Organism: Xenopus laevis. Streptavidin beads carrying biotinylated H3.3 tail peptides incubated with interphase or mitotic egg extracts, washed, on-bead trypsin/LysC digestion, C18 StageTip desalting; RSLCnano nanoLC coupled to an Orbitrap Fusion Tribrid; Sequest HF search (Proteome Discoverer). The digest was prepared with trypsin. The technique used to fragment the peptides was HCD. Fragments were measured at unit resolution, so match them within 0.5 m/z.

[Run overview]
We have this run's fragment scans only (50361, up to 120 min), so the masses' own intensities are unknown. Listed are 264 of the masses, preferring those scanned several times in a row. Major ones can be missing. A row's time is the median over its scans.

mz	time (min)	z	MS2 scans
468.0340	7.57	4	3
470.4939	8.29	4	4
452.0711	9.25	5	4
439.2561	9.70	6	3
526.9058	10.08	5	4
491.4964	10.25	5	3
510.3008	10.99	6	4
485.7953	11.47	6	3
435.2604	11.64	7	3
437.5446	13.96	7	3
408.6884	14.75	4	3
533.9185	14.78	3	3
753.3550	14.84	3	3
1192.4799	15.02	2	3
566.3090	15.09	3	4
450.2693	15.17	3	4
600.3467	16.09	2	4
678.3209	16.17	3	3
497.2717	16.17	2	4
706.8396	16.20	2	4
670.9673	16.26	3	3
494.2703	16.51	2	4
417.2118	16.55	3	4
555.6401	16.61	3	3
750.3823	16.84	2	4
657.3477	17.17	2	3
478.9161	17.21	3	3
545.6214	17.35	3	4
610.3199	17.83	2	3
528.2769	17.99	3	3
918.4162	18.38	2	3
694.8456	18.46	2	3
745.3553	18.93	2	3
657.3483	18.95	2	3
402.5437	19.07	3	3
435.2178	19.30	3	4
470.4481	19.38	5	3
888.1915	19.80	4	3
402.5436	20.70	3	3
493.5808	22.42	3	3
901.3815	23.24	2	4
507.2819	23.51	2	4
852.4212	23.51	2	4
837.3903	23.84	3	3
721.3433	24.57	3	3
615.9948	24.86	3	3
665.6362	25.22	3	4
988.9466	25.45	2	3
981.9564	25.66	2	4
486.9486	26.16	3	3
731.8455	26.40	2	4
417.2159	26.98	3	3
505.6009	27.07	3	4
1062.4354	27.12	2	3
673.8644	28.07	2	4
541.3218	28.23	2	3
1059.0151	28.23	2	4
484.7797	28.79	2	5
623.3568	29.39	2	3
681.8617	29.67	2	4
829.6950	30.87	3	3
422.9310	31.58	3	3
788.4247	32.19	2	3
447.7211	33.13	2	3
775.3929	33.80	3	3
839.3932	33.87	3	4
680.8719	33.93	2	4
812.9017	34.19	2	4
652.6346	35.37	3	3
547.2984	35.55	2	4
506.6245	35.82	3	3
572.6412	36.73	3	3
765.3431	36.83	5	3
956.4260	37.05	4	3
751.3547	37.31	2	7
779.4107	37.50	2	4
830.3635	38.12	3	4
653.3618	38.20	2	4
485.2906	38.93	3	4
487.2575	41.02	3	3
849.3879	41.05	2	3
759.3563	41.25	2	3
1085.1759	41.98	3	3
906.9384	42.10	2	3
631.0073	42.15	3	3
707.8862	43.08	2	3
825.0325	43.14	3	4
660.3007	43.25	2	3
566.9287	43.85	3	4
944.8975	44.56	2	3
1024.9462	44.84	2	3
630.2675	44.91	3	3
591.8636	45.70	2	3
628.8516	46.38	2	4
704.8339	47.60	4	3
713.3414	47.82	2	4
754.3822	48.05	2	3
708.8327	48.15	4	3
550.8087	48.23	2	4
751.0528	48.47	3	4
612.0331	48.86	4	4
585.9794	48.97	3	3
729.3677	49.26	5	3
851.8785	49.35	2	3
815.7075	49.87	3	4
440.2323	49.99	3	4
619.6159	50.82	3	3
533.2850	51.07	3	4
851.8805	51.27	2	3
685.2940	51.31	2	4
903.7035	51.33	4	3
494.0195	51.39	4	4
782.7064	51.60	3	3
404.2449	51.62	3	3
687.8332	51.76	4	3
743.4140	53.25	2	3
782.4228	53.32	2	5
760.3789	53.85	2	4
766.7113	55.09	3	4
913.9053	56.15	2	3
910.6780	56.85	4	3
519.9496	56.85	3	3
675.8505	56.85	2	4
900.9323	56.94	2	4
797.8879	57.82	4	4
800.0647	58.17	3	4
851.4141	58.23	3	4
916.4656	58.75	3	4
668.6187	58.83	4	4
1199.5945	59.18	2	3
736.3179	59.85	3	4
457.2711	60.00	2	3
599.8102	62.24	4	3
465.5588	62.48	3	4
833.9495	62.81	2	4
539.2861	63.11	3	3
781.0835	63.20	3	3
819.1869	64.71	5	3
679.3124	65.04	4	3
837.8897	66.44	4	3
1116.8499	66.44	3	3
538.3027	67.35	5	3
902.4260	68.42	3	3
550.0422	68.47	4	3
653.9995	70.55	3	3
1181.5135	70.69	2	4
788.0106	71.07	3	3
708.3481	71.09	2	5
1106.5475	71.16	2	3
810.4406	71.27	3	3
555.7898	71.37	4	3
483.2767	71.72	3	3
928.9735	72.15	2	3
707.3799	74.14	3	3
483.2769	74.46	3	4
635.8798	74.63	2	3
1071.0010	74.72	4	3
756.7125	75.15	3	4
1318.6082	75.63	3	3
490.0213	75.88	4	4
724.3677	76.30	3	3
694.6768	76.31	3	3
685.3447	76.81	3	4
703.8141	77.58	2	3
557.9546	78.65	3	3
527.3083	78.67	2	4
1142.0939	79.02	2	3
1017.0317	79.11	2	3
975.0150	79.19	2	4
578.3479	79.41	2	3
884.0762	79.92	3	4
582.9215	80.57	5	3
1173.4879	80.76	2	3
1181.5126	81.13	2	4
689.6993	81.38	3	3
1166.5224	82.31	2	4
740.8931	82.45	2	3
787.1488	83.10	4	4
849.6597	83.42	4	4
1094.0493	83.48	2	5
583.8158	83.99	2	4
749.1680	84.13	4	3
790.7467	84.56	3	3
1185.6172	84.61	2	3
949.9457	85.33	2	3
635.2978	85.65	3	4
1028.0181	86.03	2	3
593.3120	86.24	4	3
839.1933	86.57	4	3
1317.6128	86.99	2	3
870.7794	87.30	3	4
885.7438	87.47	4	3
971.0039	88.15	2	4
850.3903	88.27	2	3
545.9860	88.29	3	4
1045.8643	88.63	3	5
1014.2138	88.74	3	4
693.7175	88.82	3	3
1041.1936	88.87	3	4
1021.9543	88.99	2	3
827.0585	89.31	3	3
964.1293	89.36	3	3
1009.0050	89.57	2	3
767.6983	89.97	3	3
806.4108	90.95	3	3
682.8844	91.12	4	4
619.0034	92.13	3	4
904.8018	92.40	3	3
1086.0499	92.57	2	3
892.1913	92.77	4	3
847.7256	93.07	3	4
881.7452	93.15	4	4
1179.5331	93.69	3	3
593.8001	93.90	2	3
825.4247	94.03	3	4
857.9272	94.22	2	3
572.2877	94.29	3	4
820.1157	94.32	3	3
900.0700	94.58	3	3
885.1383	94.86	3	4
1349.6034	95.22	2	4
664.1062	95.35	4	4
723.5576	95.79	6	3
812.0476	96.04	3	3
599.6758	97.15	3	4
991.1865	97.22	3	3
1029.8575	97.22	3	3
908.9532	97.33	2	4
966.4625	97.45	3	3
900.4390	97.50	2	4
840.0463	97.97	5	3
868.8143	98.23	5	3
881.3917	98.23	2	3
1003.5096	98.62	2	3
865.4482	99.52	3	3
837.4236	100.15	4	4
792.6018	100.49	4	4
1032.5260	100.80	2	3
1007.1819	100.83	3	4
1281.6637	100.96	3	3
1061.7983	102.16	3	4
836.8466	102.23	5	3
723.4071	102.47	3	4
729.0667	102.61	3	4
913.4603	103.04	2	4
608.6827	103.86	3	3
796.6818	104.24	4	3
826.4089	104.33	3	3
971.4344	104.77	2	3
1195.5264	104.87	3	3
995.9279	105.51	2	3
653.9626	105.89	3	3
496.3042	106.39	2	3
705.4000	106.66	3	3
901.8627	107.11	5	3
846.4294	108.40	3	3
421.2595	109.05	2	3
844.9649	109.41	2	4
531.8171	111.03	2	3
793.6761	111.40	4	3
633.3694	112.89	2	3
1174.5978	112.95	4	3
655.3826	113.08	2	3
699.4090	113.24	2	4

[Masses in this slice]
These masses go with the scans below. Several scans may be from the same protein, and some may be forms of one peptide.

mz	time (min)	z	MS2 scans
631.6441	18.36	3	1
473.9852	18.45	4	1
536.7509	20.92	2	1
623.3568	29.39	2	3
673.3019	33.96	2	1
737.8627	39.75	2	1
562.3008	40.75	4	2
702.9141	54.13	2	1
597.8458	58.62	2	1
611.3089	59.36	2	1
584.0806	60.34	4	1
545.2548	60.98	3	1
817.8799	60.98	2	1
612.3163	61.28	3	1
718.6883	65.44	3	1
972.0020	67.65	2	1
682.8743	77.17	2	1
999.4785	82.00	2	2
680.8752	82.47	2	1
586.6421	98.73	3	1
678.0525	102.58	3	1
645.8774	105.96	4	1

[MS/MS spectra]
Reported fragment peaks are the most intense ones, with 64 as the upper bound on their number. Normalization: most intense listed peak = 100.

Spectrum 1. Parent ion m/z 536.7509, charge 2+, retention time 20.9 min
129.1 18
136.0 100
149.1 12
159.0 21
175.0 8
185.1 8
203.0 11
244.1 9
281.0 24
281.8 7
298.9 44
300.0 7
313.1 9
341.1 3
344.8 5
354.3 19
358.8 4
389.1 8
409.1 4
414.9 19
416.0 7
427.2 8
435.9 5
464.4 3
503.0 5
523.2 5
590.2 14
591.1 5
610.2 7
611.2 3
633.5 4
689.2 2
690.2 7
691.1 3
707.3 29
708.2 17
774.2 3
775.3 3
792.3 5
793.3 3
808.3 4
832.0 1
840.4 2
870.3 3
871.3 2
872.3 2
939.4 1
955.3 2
Top hit: SDYPSKNYV
Match confidence: firm
Competing matches: none
Matched peaks:
| m/z | ion |
|---|---|
| 281.0 | y2 |
| 523.2 | y4 |
| 610.2 | y5 |
| 707.3 | y6 |
| 354.3 | y6++ |
| 870.3 | y7 |
| 435.9 | y7++ |
| 203.0 | b2 |
| 792.3 | b7 |
| 955.3 | b8 |
| 689.2 | y6-H2O |
| 690.2 | y6-NH3 |
| 185.1 | b2-H2O |
| 774.2 | b7-H2O |
| 175.0 | a2 |
| 136.0 | immonium Y |
| 611.2 | y5 M+1 |
| 691.1 | y6-NH3 M+1 |
| 708.2 | y6 M+1 |
| 793.3 | b7 M+1 |
| 871.3 | y7 M+1 |

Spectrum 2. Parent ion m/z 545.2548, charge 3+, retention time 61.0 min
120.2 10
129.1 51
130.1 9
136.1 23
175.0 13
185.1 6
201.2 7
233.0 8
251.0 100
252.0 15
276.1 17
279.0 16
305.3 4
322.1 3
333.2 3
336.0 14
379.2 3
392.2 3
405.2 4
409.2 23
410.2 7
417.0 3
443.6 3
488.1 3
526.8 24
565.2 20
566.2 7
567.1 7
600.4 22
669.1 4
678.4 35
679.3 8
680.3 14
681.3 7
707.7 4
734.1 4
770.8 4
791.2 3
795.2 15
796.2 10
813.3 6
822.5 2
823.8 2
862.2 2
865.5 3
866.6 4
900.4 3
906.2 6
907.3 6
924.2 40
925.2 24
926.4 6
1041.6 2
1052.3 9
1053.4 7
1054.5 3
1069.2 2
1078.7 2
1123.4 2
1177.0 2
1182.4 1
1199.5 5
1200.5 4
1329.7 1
Top hit: DYGVFKEDDGVSFR
Match confidence: firm
Competing matches: none
Matched peaks:
| m/z | ion |
|---|---|
| 175.0 | y1 |
| 322.1 | y2 |
| 409.2 | y3 |
| 565.2 | y5 |
| 680.3 | y6 |
| 795.2 | y7 |
| 924.2 | y8 |
| 1052.3 | y9 |
| 526.8 | y9++ |
| 1199.5 | y10 |
| 600.4 | y10++ |
| 678.4 | y12++ |
| 279.0 | b2 |
| 336.0 | b3 |
| 392.2 | y3-NH3 |
| 417.0 | b4-H2O |
| 251.0 | a2 |
| 120.2 | immonium F |
| 136.1 | immonium Y |
| 410.2 | y3 M+1 |
| 566.2 | y5 M+1 |
| 681.3 | y6 M+1 |
| 796.2 | y7 M+1 |
| 925.2 | y8 M+1 |
| 1053.4 | y9 M+1 |
| 1200.5 | y10 M+1 |

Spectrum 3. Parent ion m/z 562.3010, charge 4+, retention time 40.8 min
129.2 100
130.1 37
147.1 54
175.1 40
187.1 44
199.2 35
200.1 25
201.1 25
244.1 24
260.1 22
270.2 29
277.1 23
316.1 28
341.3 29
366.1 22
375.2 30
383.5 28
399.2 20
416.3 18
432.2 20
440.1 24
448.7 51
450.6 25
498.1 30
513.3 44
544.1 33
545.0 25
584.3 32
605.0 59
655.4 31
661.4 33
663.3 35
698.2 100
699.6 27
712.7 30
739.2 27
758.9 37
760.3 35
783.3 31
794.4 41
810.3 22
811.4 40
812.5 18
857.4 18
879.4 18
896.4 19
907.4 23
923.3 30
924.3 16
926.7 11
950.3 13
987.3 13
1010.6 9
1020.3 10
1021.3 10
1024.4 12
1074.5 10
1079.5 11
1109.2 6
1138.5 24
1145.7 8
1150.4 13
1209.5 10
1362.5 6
Top hit: RIENANILIANTGM[+15.9949]DTDKIK
Match confidence: firm
Competing matches: none
Matched peaks:
| m/z | ion |
|---|---|
| 147.1 | y1 |
| 260.1 | y2 |
| 923.3 | y8 |
| 1024.4 | y9 |
| 1138.5 | y10 |
| 1209.5 | y11 |
| 605.0 | y11++ |
| 270.2 | b2 |
| 399.2 | b3 |
| 513.3 | b4 |
| 584.3 | b5 |
| 698.2 | b6 |
| 811.4 | b7 |
| 663.3 | b18+++ |
| 794.4 | b7-NH3 |
| 907.4 | b8-NH3 |
| 896.4 | a8 |
| 129.2 | a1 or y1-H2O |
| 812.5 | b7 M+1 |
| 924.3 | y8 M+1 |

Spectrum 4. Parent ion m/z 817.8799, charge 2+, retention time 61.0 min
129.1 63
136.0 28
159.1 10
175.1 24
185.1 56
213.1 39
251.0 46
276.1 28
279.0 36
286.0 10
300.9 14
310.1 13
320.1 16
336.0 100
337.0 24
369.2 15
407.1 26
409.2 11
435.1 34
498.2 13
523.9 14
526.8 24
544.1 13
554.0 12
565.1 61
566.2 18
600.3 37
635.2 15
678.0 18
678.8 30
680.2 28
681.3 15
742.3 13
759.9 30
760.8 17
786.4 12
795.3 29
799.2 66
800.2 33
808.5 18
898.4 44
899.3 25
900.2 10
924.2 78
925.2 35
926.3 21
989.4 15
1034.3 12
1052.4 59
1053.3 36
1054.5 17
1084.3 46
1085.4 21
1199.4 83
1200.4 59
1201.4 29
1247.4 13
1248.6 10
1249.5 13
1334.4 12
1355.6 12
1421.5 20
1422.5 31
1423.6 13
Top hit: DYGVFKEDDGVSFR as its M+1 isotope
Match confidence: firm
Competing matches: none
Matched peaks:
| m/z | ion |
|---|---|
| 175.1 | y1 |
| 409.2 | y3 |
| 565.1 | y5 |
| 680.2 | y6 |
| 795.3 | y7 |
| 924.2 | y8 |
| 1052.4 | y9 |
| 526.8 | y9++ |
| 1199.4 | y10 |
| 600.3 | y10++ |
| 1355.6 | y12 |
| 678.8 | y12++ |
| 759.9 | y13++ |
| 279.0 | b2 |
| 336.0 | b3 |
| 435.1 | b4 |
| 1034.3 | y9-H2O |
| 251.0 | a2 |
| 407.1 | a4 |
| 808.5 | precursor-H2O++ |
| 136.0 | immonium Y |
| 566.2 | y5 M+1 |
| 681.3 | y6 M+1 |
| 925.2 | y8 M+1 |
| 1053.3 | y9 M+1 |
| 1200.4 | y10 M+1 |

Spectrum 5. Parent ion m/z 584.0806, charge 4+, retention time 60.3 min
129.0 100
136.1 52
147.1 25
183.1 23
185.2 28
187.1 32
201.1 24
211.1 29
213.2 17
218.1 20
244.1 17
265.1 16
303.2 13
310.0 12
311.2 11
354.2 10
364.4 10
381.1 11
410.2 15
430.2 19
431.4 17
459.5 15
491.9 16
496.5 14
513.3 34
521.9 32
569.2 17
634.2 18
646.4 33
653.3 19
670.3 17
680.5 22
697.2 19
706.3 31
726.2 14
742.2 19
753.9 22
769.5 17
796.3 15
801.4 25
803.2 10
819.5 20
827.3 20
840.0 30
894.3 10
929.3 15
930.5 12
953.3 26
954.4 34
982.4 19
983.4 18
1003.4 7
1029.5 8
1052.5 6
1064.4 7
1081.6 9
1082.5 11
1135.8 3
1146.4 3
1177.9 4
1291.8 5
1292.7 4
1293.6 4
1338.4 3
Top hit: KEGGLGQMKIPLVADVQHTIAK
Match confidence: firm
Competing matches: none
Matched peaks:
| m/z | ion |
|---|---|
| 147.1 | y1 |
| 218.1 | y2 |
| 569.2 | y5 |
| 697.2 | y6 |
| 796.3 | y7 |
| 982.4 | y9 |
| 491.9 | y9++ |
| 1081.6 | y10 |
| 1291.8 | y12 |
| 646.4 | y12++ |
| 187.1 | b4++ |
| 670.3 | b7 |
| 801.4 | b8 |
| 929.3 | b9 |
| 521.9 | b10++ |
| 769.5 | b15++ |
| 513.3 | b15+++ |
| 706.3 | b20+++ |
| 129.0 | y1-H2O |
| 201.1 | y2-NH3 |
| 1064.4 | y10-NH3 |
| 1029.5 | y20-H2O++ |
| 354.2 | b4-H2O |
| 653.3 | b7-NH3 |
| 1292.7 | y12 M+1 |

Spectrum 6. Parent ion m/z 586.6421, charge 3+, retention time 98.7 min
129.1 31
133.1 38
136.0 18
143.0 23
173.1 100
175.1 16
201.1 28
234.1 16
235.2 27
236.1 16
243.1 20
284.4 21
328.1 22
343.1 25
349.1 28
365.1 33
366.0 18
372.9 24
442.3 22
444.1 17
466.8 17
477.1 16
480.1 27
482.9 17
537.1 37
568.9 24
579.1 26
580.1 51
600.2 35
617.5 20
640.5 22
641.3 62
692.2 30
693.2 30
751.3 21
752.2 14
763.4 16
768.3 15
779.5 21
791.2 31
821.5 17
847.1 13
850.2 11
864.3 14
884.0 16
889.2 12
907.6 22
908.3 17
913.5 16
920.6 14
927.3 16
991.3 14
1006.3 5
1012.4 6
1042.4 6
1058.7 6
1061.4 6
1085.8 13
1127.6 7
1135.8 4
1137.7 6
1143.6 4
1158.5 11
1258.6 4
Top hit: SIGIDNPAAQVLVDMSK
Match confidence: firm
Competing matches: none
Matched peaks:
| m/z | ion |
|---|---|
| 234.1 | y2 |
| 365.1 | y3 |
| 480.1 | y4 |
| 579.1 | y5 |
| 692.2 | y6 |
| 791.2 | y7 |
| 1061.4 | y10 |
| 1158.5 | y11 |
| 580.1 | y11++ |
| 779.5 | y15++ |
| 201.1 | b2 |
| 600.2 | b6 |
| 768.3 | b8 |
| 129.1 | y1-H2O |
| 173.1 | a2 |
| 751.3 | y14++ or b8-NH3 |

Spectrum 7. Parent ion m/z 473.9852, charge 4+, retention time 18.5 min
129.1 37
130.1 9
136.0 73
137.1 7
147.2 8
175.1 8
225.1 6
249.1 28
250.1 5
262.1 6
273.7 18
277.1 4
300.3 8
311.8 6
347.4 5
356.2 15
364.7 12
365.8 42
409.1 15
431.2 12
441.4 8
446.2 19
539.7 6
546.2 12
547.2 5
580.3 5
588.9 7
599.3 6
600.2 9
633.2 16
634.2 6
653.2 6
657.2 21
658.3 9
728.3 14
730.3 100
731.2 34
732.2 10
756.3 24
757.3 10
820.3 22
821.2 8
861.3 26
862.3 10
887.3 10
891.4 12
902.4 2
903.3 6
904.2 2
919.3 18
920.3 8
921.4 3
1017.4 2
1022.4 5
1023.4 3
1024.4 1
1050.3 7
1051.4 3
Top hit: IYGGRQSNGVMPSHFSR
Match confidence: firm
Competing matches: none
Matched peaks:
| m/z | ion |
|---|---|
| 175.1 | y1 |
| 262.1 | y2 |
| 409.1 | y3 |
| 546.2 | y4 |
| 273.7 | y4++ |
| 633.2 | y5 |
| 730.3 | y6 |
| 365.8 | y6++ |
| 861.3 | y7 |
| 431.2 | y7++ |
| 1017.4 | y9 |
| 277.1 | b2 |
| 657.2 | b6-H2O |
| 249.1 | a2 |
| 136.0 | immonium Y |
| 634.2 | y5 M+1 |
| 731.2 | y6 M+1 |
| 862.3 | y7 M+1 |

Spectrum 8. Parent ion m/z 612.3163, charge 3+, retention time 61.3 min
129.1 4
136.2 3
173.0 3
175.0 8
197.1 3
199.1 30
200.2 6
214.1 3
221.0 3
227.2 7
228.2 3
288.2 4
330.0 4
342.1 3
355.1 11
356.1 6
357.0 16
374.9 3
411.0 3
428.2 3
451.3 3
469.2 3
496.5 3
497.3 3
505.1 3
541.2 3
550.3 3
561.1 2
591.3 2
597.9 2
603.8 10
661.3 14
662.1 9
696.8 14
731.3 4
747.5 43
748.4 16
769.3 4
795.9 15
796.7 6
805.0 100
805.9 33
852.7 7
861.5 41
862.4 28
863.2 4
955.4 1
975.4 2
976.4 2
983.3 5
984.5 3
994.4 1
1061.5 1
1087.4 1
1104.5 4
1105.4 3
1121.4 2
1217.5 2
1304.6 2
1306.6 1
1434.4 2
Top hit: ILDTASLEMLNESSRR
Match confidence: firm
Competing matches: none
Matched peaks:
| m/z | ion |
|---|---|
| 175.0 | y1 |
| 505.1 | y4 |
| 861.5 | y7 |
| 1121.4 | y9 |
| 661.3 | y11++ |
| 696.8 | y12++ |
| 747.5 | y13++ |
| 805.0 | y14++ |
| 227.2 | b2 |
| 342.1 | b3 |
| 731.3 | y6-NH3 |
| 1104.5 | y9-NH3 |
| 795.9 | y14-H2O++ |
| 199.1 | a2 |
| 862.4 | y7 M+1 |
| 1105.4 | y9-NH3 M+1 |

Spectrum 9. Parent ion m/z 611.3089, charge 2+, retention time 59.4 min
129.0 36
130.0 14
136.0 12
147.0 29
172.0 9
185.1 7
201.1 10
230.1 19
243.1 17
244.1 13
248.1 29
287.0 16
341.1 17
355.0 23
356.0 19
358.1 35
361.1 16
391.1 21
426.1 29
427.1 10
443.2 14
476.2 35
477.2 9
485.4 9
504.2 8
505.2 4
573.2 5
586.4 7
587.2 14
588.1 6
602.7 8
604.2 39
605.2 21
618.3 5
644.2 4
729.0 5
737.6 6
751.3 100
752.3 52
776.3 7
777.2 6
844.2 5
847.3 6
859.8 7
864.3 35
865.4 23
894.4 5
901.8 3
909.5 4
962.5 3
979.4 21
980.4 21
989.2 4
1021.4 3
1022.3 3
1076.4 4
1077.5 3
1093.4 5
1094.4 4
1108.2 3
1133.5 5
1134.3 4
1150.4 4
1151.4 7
Top hit: AGNDLFQDITK
Match confidence: firm
Competing matches: none
Matched peaks:
| m/z | ion |
|---|---|
| 147.0 | y1 |
| 248.1 | y2 |
| 361.1 | y3 |
| 476.2 | y4 |
| 604.2 | y5 |
| 751.3 | y6 |
| 864.3 | y7 |
| 979.4 | y8 |
| 1093.4 | y9 |
| 1150.4 | y10 |
| 243.1 | b3 |
| 358.1 | b4 |
| 618.3 | b6 |
| 230.1 | y2-H2O |
| 587.2 | y5-NH3 |
| 847.3 | y7-NH3 |
| 1076.4 | y9-NH3 |
| 1133.5 | y10-NH3 |
| 341.1 | b4-NH3 |
| 844.2 | b8-NH3 |
| 443.2 | a5 |
| 129.0 | b2 or y1-H2O |
| 477.2 | y4 M+1 |
| 588.1 | y5-NH3 M+1 |
| 752.3 | y6 M+1 |
| 865.4 | y7 M+1 |
| 1077.5 | y9-NH3 M+1 |
| 1094.4 | y9 M+1 |

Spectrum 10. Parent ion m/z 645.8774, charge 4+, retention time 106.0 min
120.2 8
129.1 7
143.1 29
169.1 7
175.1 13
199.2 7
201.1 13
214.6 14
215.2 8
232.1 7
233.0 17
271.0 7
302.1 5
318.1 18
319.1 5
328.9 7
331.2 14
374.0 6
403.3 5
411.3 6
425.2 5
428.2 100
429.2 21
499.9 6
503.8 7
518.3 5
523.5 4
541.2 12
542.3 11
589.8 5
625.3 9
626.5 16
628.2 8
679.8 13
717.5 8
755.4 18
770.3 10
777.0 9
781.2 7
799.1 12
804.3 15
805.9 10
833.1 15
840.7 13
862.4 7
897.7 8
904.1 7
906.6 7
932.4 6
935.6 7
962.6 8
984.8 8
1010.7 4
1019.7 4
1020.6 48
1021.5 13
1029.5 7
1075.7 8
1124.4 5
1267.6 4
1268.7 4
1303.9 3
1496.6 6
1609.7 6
Top hit: GLFIIDEKGILRQITINDLPVGR
Match confidence: firm
Competing matches: none
Matched peaks:
| m/z | ion |
|---|---|
| 175.1 | y1 |
| 232.1 | y2 |
| 331.2 | y3 |
| 428.2 | y4 |
| 214.6 | y4++ |
| 541.2 | y5 |
| 770.3 | y7 |
| 833.1 | y15++ |
| 679.8 | y18+++ |
| 1075.7 | y19++ |
| 717.5 | y19+++ |
| 755.4 | y20+++ |
| 318.1 | b3 |
| 799.1 | b14++ |
| 1020.6 | b18++ |
| 411.3 | y4-NH3 |
| 143.1 | a2 |
| 403.3 | a4 |
| 804.3 | y14++ or y21+++ |
| 840.7 | b15-H2O++ or b15-NH3++ |
| 120.2 | immonium F |
| 429.2 | y4 M+1 |

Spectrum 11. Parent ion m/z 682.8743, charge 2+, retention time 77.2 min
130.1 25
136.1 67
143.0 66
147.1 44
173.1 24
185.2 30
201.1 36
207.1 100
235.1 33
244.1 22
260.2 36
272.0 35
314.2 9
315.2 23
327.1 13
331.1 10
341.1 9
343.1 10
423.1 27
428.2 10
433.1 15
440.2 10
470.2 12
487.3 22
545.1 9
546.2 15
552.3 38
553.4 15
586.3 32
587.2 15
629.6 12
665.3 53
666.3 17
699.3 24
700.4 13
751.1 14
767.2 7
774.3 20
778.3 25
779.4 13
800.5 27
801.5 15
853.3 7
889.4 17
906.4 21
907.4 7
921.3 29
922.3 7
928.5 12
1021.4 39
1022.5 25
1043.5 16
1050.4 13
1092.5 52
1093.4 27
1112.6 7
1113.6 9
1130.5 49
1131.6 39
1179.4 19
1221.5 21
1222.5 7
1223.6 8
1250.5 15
Top hit: AYSDQTIVNLLK
Match confidence: firm
Competing matches: none
Matched peaks:
| m/z | ion |
|---|---|
| 147.1 | y1 |
| 260.2 | y2 |
| 487.3 | y4 |
| 586.3 | y5 |
| 699.3 | y6 |
| 800.5 | y7 |
| 928.5 | y8 |
| 1043.5 | y9 |
| 1130.5 | y10 |
| 235.1 | b2 |
| 130.1 | y1-NH3 |
| 470.2 | y4-NH3 |
| 1112.6 | y10-H2O |
| 1113.6 | y10-NH3 |
| 207.1 | a2 |
| 136.1 | immonium Y |
| 587.2 | y5 M+1 |
| 700.4 | y6 M+1 |
| 801.5 | y7 M+1 |
| 1131.6 | y10 M+1 |

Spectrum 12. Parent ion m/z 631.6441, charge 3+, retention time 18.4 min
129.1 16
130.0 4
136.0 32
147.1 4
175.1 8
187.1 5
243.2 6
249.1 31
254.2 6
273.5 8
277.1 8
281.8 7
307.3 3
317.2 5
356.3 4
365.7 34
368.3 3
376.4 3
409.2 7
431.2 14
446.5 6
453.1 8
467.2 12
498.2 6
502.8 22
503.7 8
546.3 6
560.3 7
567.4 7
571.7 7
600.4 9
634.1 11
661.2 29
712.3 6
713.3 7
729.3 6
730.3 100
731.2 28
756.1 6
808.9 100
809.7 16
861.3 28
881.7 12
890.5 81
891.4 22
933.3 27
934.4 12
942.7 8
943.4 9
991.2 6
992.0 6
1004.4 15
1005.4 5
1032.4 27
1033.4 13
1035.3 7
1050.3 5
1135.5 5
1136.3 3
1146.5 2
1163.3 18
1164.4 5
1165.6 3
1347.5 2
Same neutral mass as scan 7, in a different charge state and at about the same time. The peaks in common include that scan's b2, y1, y3, y4, y6, y6++, y7 and y7++.
Top hit: IYGGRQSNGVMPSHFSR
Match confidence: firm
Competing matches: none
Matched peaks:
| m/z | ion |
|---|---|
| 175.1 | y1 |
| 409.2 | y3 |
| 546.3 | y4 |
| 730.3 | y6 |
| 365.7 | y6++ |
| 861.3 | y7 |
| 431.2 | y7++ |
| 808.9 | y15++ |
| 890.5 | y16++ |
| 277.1 | b2 |
| 933.3 | b9 |
| 467.2 | b9++ |
| 1032.4 | b10 |
| 1163.3 | b11 |
| 1347.5 | b13 |
| 712.3 | y6-H2O |
| 943.4 | y8-NH3 |
| 1146.5 | b11-NH3 |
| 249.1 | a2 |
| 1004.4 | a10 |
| 136.0 | immonium Y |
| 731.2 | y6 M+1 |
| 934.4 | b9 M+1 |
| 1033.4 | b10 M+1 |
| 1164.4 | b11 M+1 |

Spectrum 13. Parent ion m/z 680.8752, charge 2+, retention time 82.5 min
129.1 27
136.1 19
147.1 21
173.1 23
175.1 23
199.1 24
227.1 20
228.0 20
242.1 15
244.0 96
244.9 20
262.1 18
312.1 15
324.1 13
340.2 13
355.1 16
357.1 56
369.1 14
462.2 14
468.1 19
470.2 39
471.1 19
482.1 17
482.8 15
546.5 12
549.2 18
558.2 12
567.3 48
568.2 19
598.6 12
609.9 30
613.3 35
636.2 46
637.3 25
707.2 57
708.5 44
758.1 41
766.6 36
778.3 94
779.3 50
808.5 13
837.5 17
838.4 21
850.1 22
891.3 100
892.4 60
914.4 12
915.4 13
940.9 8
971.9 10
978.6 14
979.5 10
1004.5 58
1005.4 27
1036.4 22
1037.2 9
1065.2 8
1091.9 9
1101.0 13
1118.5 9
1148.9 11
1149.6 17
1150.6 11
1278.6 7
Top hit: DGALLLAASSLSSR
Match confidence: firm
Competing matches: none
Matched peaks:
| m/z | ion |
|---|---|
| 175.1 | y1 |
| 262.1 | y2 |
| 462.2 | y4 |
| 549.2 | y5 |
| 636.2 | y6 |
| 707.2 | y7 |
| 778.3 | y8 |
| 891.3 | y9 |
| 1004.5 | y10 |
| 244.0 | b3 |
| 357.1 | b4 |
| 470.2 | b5 |
| 637.3 | y6 M+1 |
| 779.3 | y8 M+1 |
| 892.4 | y9 M+1 |
| 1005.4 | y10 M+1 |

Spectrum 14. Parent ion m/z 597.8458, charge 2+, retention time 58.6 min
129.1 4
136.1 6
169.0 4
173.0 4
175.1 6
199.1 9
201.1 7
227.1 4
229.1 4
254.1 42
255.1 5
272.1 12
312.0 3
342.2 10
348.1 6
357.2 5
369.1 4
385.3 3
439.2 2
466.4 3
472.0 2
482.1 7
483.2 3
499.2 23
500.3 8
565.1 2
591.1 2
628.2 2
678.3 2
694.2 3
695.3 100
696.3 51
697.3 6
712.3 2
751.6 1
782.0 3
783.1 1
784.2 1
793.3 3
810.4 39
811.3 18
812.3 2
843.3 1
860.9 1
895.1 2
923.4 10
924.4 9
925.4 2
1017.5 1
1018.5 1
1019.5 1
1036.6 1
Top hit: ASLIDPVPQVR
Match confidence: firm
Competing matches: none
Matched peaks:
| m/z | ion |
|---|---|
| 175.1 | y1 |
| 499.2 | y4 |
| 695.3 | y6 |
| 348.1 | y6++ |
| 810.4 | y7 |
| 923.4 | y8 |
| 272.1 | b3 |
| 385.3 | b4 |
| 254.1 | b3-H2O |
| 357.2 | a4 |
| 811.3 | y7 M+1 |

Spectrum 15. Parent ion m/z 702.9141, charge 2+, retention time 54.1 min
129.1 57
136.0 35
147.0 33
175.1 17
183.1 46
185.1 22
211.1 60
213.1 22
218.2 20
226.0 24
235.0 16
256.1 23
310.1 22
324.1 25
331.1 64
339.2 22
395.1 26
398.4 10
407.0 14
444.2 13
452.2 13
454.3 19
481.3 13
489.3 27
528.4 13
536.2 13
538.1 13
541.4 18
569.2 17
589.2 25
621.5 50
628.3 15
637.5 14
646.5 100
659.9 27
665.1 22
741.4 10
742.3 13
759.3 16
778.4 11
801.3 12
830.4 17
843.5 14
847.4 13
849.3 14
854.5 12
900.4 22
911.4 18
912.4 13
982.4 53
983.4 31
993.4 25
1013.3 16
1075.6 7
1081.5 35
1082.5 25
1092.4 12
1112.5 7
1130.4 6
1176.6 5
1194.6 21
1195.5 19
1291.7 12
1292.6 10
Relative to scan 5, the neutral mass is about 928.48 Da lighter. Recurring here: that scan's y1, y5, y9, y10, y12 and y12++.
Top hit: IPLVADVQHTIAK
Match confidence: firm
Competing matches: none
Matched peaks:
| m/z | ion |
|---|---|
| 147.0 | y1 |
| 331.1 | y3 |
| 569.2 | y5 |
| 911.4 | y8 |
| 982.4 | y9 |
| 1081.5 | y10 |
| 541.4 | y10++ |
| 1194.6 | y11 |
| 1291.7 | y12 |
| 646.5 | y12++ |
| 211.1 | b2 |
| 324.1 | b3 |
| 129.1 | y1-H2O |
| 778.4 | y7-H2O |
| 1176.6 | y11-H2O |
| 183.1 | a2 |
| 912.4 | y8 M+1 |
| 983.4 | y9 M+1 |
| 1082.5 | y10 M+1 |
| 1195.5 | y11 M+1 |
| 1292.6 | y12 M+1 |

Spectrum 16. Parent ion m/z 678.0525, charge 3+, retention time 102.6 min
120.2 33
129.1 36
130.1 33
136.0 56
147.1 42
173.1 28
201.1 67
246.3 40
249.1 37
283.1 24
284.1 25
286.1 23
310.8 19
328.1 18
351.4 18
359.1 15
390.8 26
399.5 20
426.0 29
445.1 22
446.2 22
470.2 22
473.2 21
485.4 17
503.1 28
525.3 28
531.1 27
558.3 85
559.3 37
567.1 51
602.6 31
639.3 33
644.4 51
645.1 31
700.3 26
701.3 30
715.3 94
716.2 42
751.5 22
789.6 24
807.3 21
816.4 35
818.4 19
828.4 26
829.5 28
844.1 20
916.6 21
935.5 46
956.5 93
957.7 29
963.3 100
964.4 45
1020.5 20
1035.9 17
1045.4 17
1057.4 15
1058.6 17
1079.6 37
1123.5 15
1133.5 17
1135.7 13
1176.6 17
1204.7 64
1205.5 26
Top hit: AETARLSSFIGAIAIGDLVK
Match confidence: firm
Competing matches: none
Matched peaks:
| m/z | ion |
|---|---|
| 147.1 | y1 |
| 246.3 | y2 |
| 359.1 | y3 |
| 531.1 | y5 |
| 644.4 | y6 |
| 715.3 | y7 |
| 956.5 | y10 |
| 916.6 | y18++ |
| 201.1 | b2 |
| 816.4 | b8 |
| 963.3 | b9 |
| 1133.5 | b11 |
| 567.1 | b11++ |
| 1204.7 | b12 |
| 602.6 | b12++ |
| 751.5 | b15++ |
| 129.1 | y1-H2O |
| 284.1 | b3-H2O |
| 1058.6 | b10-H2O |
| 558.3 | b11-H2O++ |
| 173.1 | a2 |
| 828.4 | y8 or b17-H2O++ |
| 120.2 | immonium F |
| 716.2 | y7 M+1 |
| 957.7 | y10 M+1 |
| 964.4 | b9 M+1 |

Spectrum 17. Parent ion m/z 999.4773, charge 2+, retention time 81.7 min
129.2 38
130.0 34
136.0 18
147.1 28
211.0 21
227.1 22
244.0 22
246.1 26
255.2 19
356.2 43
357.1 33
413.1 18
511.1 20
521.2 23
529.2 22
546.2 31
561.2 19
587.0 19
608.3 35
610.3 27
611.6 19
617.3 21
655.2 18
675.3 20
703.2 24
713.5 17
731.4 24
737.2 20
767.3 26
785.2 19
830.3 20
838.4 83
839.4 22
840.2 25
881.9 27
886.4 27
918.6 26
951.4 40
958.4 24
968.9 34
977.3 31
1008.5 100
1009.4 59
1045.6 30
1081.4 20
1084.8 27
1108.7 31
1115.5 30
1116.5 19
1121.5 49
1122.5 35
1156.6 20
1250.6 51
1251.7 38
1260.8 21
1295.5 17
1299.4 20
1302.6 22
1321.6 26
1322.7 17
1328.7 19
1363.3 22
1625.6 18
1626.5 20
Top hit: NGTTGDMAELGITESFQVK
Match confidence: firm
Competing matches: none
Matched peaks:
| m/z | ion |
|---|---|
| 147.1 | y1 |
| 246.1 | y2 |
| 521.2 | y4 |
| 608.3 | y5 |
| 737.2 | y6 |
| 838.4 | y7 |
| 951.4 | y8 |
| 1008.5 | y9 |
| 1121.5 | y10 |
| 561.2 | y10++ |
| 1250.6 | y11 |
| 1321.6 | y12 |
| 546.2 | b6 |
| 255.2 | b3-H2O |
| 413.1 | b5-H2O |
| 529.2 | b6-NH3 |
| 356.2 | y3-H2O or b4-H2O |
| 839.4 | y7 M+1 |
| 1009.4 | y9 M+1 |
| 1122.5 | y10 M+1 |
| 1251.7 | y11 M+1 |
| 1322.7 | y12 M+1 |

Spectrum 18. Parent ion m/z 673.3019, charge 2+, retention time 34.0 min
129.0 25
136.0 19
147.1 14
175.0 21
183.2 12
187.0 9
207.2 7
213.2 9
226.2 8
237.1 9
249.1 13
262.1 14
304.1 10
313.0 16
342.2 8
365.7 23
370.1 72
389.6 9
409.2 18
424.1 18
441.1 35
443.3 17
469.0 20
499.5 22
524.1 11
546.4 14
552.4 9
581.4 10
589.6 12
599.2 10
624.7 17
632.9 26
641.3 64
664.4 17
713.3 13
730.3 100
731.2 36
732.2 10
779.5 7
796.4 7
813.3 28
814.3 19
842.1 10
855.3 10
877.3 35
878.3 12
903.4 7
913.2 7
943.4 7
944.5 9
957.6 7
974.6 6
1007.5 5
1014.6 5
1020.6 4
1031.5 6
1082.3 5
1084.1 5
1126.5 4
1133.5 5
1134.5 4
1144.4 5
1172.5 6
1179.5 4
Relative to scan 12, this peptide measures about 547.32 Da lighter. Shared peaks include scan 12's y1, y3, y4, y6 and y6++.
Top hit: [-17.0265]-QSNGVM[+15.9949]PSHFSR
Match confidence: firm
Competing matches: none
Matched peaks:
| m/z | ion |
|---|---|
| 175.0 | y1 |
| 262.1 | y2 |
| 409.2 | y3 |
| 546.4 | y4 |
| 730.3 | y6 |
| 365.7 | y6++ |
| 877.3 | y7 |
| 313.0 | b3 |
| 370.1 | b4 |
| 469.0 | b5 |
| 1084.1 | b10 |
| 599.2 | b6-NH3 |
| 342.2 | a4 |
| 441.1 | a5 |
| 713.3 | b7 or y6-NH3 |
| 664.4 | precursor-H2O++ |
| 731.2 | y6 M+1 |
| 878.3 | y7 M+1 |

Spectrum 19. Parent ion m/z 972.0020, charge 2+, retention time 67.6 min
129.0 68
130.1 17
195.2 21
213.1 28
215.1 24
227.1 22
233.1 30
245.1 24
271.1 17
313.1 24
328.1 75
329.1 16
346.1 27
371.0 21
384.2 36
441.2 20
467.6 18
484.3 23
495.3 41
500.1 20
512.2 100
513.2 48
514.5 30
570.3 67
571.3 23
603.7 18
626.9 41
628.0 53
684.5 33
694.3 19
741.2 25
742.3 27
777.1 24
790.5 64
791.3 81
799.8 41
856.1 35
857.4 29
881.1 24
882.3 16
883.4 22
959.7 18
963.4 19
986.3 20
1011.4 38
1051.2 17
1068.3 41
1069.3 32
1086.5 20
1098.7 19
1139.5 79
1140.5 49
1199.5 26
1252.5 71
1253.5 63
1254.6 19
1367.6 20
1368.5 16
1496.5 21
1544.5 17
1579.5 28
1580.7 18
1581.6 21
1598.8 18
Top hit: KIAAQPDSAEQIDETILT
Match confidence: firm
Competing matches: none
Matched peaks:
| m/z | ion |
|---|---|
| 233.1 | y2 |
| 346.1 | y3 |
| 313.1 | b3 |
| 384.2 | b4 |
| 512.2 | b5 |
| 1011.4 | b10 |
| 1139.5 | b11 |
| 570.3 | b11++ |
| 1252.5 | b12 |
| 626.9 | b12++ |
| 1367.6 | b13 |
| 684.5 | b13++ |
| 1496.5 | b14 |
| 856.1 | b16++ |
| 215.1 | y2-H2O |
| 495.3 | b5-NH3 |
| 484.3 | a5 |
| 1140.5 | b11 M+1 |
| 1253.5 | b12 M+1 |
| 1368.5 | b13 M+1 |

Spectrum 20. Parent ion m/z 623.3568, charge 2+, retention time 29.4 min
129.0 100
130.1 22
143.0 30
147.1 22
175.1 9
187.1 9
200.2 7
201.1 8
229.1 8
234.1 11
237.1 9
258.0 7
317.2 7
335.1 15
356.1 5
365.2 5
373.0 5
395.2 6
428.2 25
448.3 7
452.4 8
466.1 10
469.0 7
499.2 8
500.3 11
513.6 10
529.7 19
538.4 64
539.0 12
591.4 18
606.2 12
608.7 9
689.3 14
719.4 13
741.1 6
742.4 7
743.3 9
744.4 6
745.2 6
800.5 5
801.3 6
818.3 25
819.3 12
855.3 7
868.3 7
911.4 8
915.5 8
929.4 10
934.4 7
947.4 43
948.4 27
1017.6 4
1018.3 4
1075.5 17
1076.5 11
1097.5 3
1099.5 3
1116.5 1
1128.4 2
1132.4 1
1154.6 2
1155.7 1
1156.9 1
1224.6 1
Top hit: GIKEELQLTSK
Match confidence: firm
Competing matches: none
Matched peaks:
| m/z | ion |
|---|---|
| 147.1 | y1 |
| 234.1 | y2 |
| 335.1 | y3 |
| 448.3 | y4 |
| 689.3 | y6 |
| 818.3 | y7 |
| 947.4 | y8 |
| 1075.5 | y9 |
| 538.4 | y9++ |
| 428.2 | b4 |
| 911.4 | b8 |
| 1099.5 | b10 |
| 129.0 | y1-H2O |
| 317.2 | y3-H2O |
| 800.5 | y7-H2O |
| 801.3 | y7-NH3 |
| 929.4 | y8-H2O |
| 143.0 | a2 |
| 819.3 | y7 M+1 |
| 948.4 | y8 M+1 |
| 1076.5 | y9 M+1 |

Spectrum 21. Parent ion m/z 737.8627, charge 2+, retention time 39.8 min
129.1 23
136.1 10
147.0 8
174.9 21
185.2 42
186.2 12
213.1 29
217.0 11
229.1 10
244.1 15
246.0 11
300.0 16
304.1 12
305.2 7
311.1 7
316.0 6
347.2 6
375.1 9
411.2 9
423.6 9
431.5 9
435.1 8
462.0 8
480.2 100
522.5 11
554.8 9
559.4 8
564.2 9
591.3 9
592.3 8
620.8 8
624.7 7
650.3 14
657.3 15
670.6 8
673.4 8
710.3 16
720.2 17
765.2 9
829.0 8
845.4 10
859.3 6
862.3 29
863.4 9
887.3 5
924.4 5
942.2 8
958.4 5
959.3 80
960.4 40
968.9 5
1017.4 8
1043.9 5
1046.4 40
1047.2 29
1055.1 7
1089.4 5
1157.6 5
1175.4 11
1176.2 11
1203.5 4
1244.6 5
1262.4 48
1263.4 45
Top hit: VISESPPDQFEAR
Match confidence: firm
Competing matches: none
Matched peaks:
| m/z | ion |
|---|---|
| 174.9 | y1 |
| 246.0 | y2 |
| 375.1 | y3 |
| 650.3 | y5 |
| 765.2 | y6 |
| 862.3 | y7 |
| 431.5 | y7++ |
| 959.3 | y8 |
| 480.2 | y8++ |
| 1046.4 | y9 |
| 1175.4 | y10 |
| 1262.4 | y11 |
| 213.1 | b2 |
| 300.0 | b3 |
| 710.3 | b7 |
| 229.1 | y2-NH3 |
| 942.2 | y8-NH3 |
| 1157.6 | y10-H2O |
| 1244.6 | y11-H2O |
| 411.2 | b4-H2O |
| 185.2 | a2 |
| 863.4 | y7 M+1 |
| 960.4 | y8 M+1 |
| 1047.2 | y9 M+1 |
| 1263.4 | y11 M+1 |

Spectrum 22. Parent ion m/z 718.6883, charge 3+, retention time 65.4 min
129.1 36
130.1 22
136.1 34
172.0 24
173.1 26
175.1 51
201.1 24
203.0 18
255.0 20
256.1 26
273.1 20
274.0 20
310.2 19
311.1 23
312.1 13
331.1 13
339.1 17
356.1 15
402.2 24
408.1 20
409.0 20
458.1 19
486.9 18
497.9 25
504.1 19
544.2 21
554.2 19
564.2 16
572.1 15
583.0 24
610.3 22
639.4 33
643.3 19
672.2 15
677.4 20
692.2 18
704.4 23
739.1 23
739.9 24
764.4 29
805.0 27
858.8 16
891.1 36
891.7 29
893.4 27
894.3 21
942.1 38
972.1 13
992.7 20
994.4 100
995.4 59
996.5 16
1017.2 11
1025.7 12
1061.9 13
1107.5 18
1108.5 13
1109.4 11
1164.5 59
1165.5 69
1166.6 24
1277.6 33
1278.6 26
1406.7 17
Against scan 17, the neutral mass is about 156.10 Da heavier. Shifted by that mass: that scan's y2 to 402.2 (y3 here), y4 to 677.4 (y5 here), y5 to 764.4 (y6 here), y6 to 893.4 (y7 here), y7 to 994.4 (y8 here).
Top hit: NGTTGDMAELGITESFQVKR
Match confidence: firm
Competing matches: none
Matched peaks:
| m/z | ion |
|---|---|
| 175.1 | y1 |
| 402.2 | y3 |
| 677.4 | y5 |
| 764.4 | y6 |
| 893.4 | y7 |
| 994.4 | y8 |
| 497.9 | y8++ |
| 1107.5 | y9 |
| 554.2 | y9++ |
| 1164.5 | y10 |
| 583.0 | y10++ |
| 1277.6 | y11 |
| 639.4 | y11++ |
| 1406.7 | y12 |
| 704.4 | y12++ |
| 805.0 | y14++ |
| 891.1 | y16++ |
| 172.0 | b2 |
| 273.1 | b3 |
| 255.0 | b3-H2O |
| 356.1 | b4-H2O |
| 339.1 | y5++ or b7++ |
| 739.1 | b15++ or y13++ |
| 995.4 | y8 M+1 |
| 1108.5 | y9 M+1 |
| 1278.6 | y11 M+1 |

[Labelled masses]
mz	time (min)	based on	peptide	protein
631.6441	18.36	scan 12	IYGGRQSNGVMPSHFSR	Small ribosomal subunit protein eS19 (A0AA97PYN5)
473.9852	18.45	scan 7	IYGGRQSNGVMPSHFSR	Small ribosomal subunit protein eS19 (A0AA97PYN5)
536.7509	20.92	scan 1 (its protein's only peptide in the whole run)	SDYPSKNYV	cldn6.2.L (rests on one peptide)
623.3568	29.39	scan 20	GIKEELQLTSK	gcn1.L
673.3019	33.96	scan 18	[-17.0265]-QSNGVM[+15.9949]PSHFSR	Small ribosomal subunit protein eS19 (A0AA97PYN5)
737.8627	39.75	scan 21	VISESPPDQFEAR	gcn1.L
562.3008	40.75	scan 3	RIENANILIANTGM[+15.9949]DTDKIK	cct2.S
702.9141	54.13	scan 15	IPLVADVQHTIAK	prdx1.S
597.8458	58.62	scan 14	ASLIDPVPQVR	gcn1.L
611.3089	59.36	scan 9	AGNDLFQDITK	gcn1.L
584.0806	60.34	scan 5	KEGGLGQMKIPLVADVQHTIAK	prdx1.S
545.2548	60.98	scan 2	DYGVFKEDDGVSFR	prdx1.S
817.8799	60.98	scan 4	DYGVFKEDDGVSFR as its M+1 isotope	prdx1.S
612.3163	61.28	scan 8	ILDTASLEMLNESSRR	gcn1.L
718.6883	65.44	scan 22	NGTTGDMAELGITESFQVKR	cct2.S
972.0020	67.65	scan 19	KIAAQPDSAEQIDETILT	gcn1.L
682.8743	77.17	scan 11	AYSDQTIVNLLK	gcn1.L
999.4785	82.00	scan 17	NGTTGDMAELGITESFQVK	cct2.S
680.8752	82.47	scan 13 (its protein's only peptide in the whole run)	DGALLLAASSLSSR	wdr77 (rests on one peptide)
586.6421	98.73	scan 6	SIGIDNPAAQVLVDMSK	cct2.S
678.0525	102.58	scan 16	AETARLSSFIGAIAIGDLVK	cct2.S
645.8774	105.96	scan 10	GLFIIDEKGILRQITINDLPVGR	prdx1.S

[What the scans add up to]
- Scans 2, 4, 5, 10 and 15: 4 peptides of thioredoxin-dependent peroxiredoxin (prdx1.S, Q6GQB3). These scans cover residues 93-151 of its 199 residues.
- Scans 3, 6, 16, 17 and 22: 5 peptides of T-complex protein 1 subunit beta (cct2.S, Q8AVB7). These scans cover residues 21-40, 73-89, 231-250 and 482-501 of its 535 residues.
- Scans 7, 12 and 18: 2 peptides of Small ribosomal subunit protein eS19 (XELAEV_18003966mg, A0AA97PYN5). These scans cover residues 123-139 of its 191 residues.
- Scans 8, 9, 11, 14, 19, 20 and 21: 7 peptides of EIF-2-alpha kinase activator GCN1 (gcn1.L, A0A1L8I066). These scans cover residues 849-859, 1249-1261, 1691-1701, 2637-2648, 2651-2677 and 2681-2698 of its 2698 residues.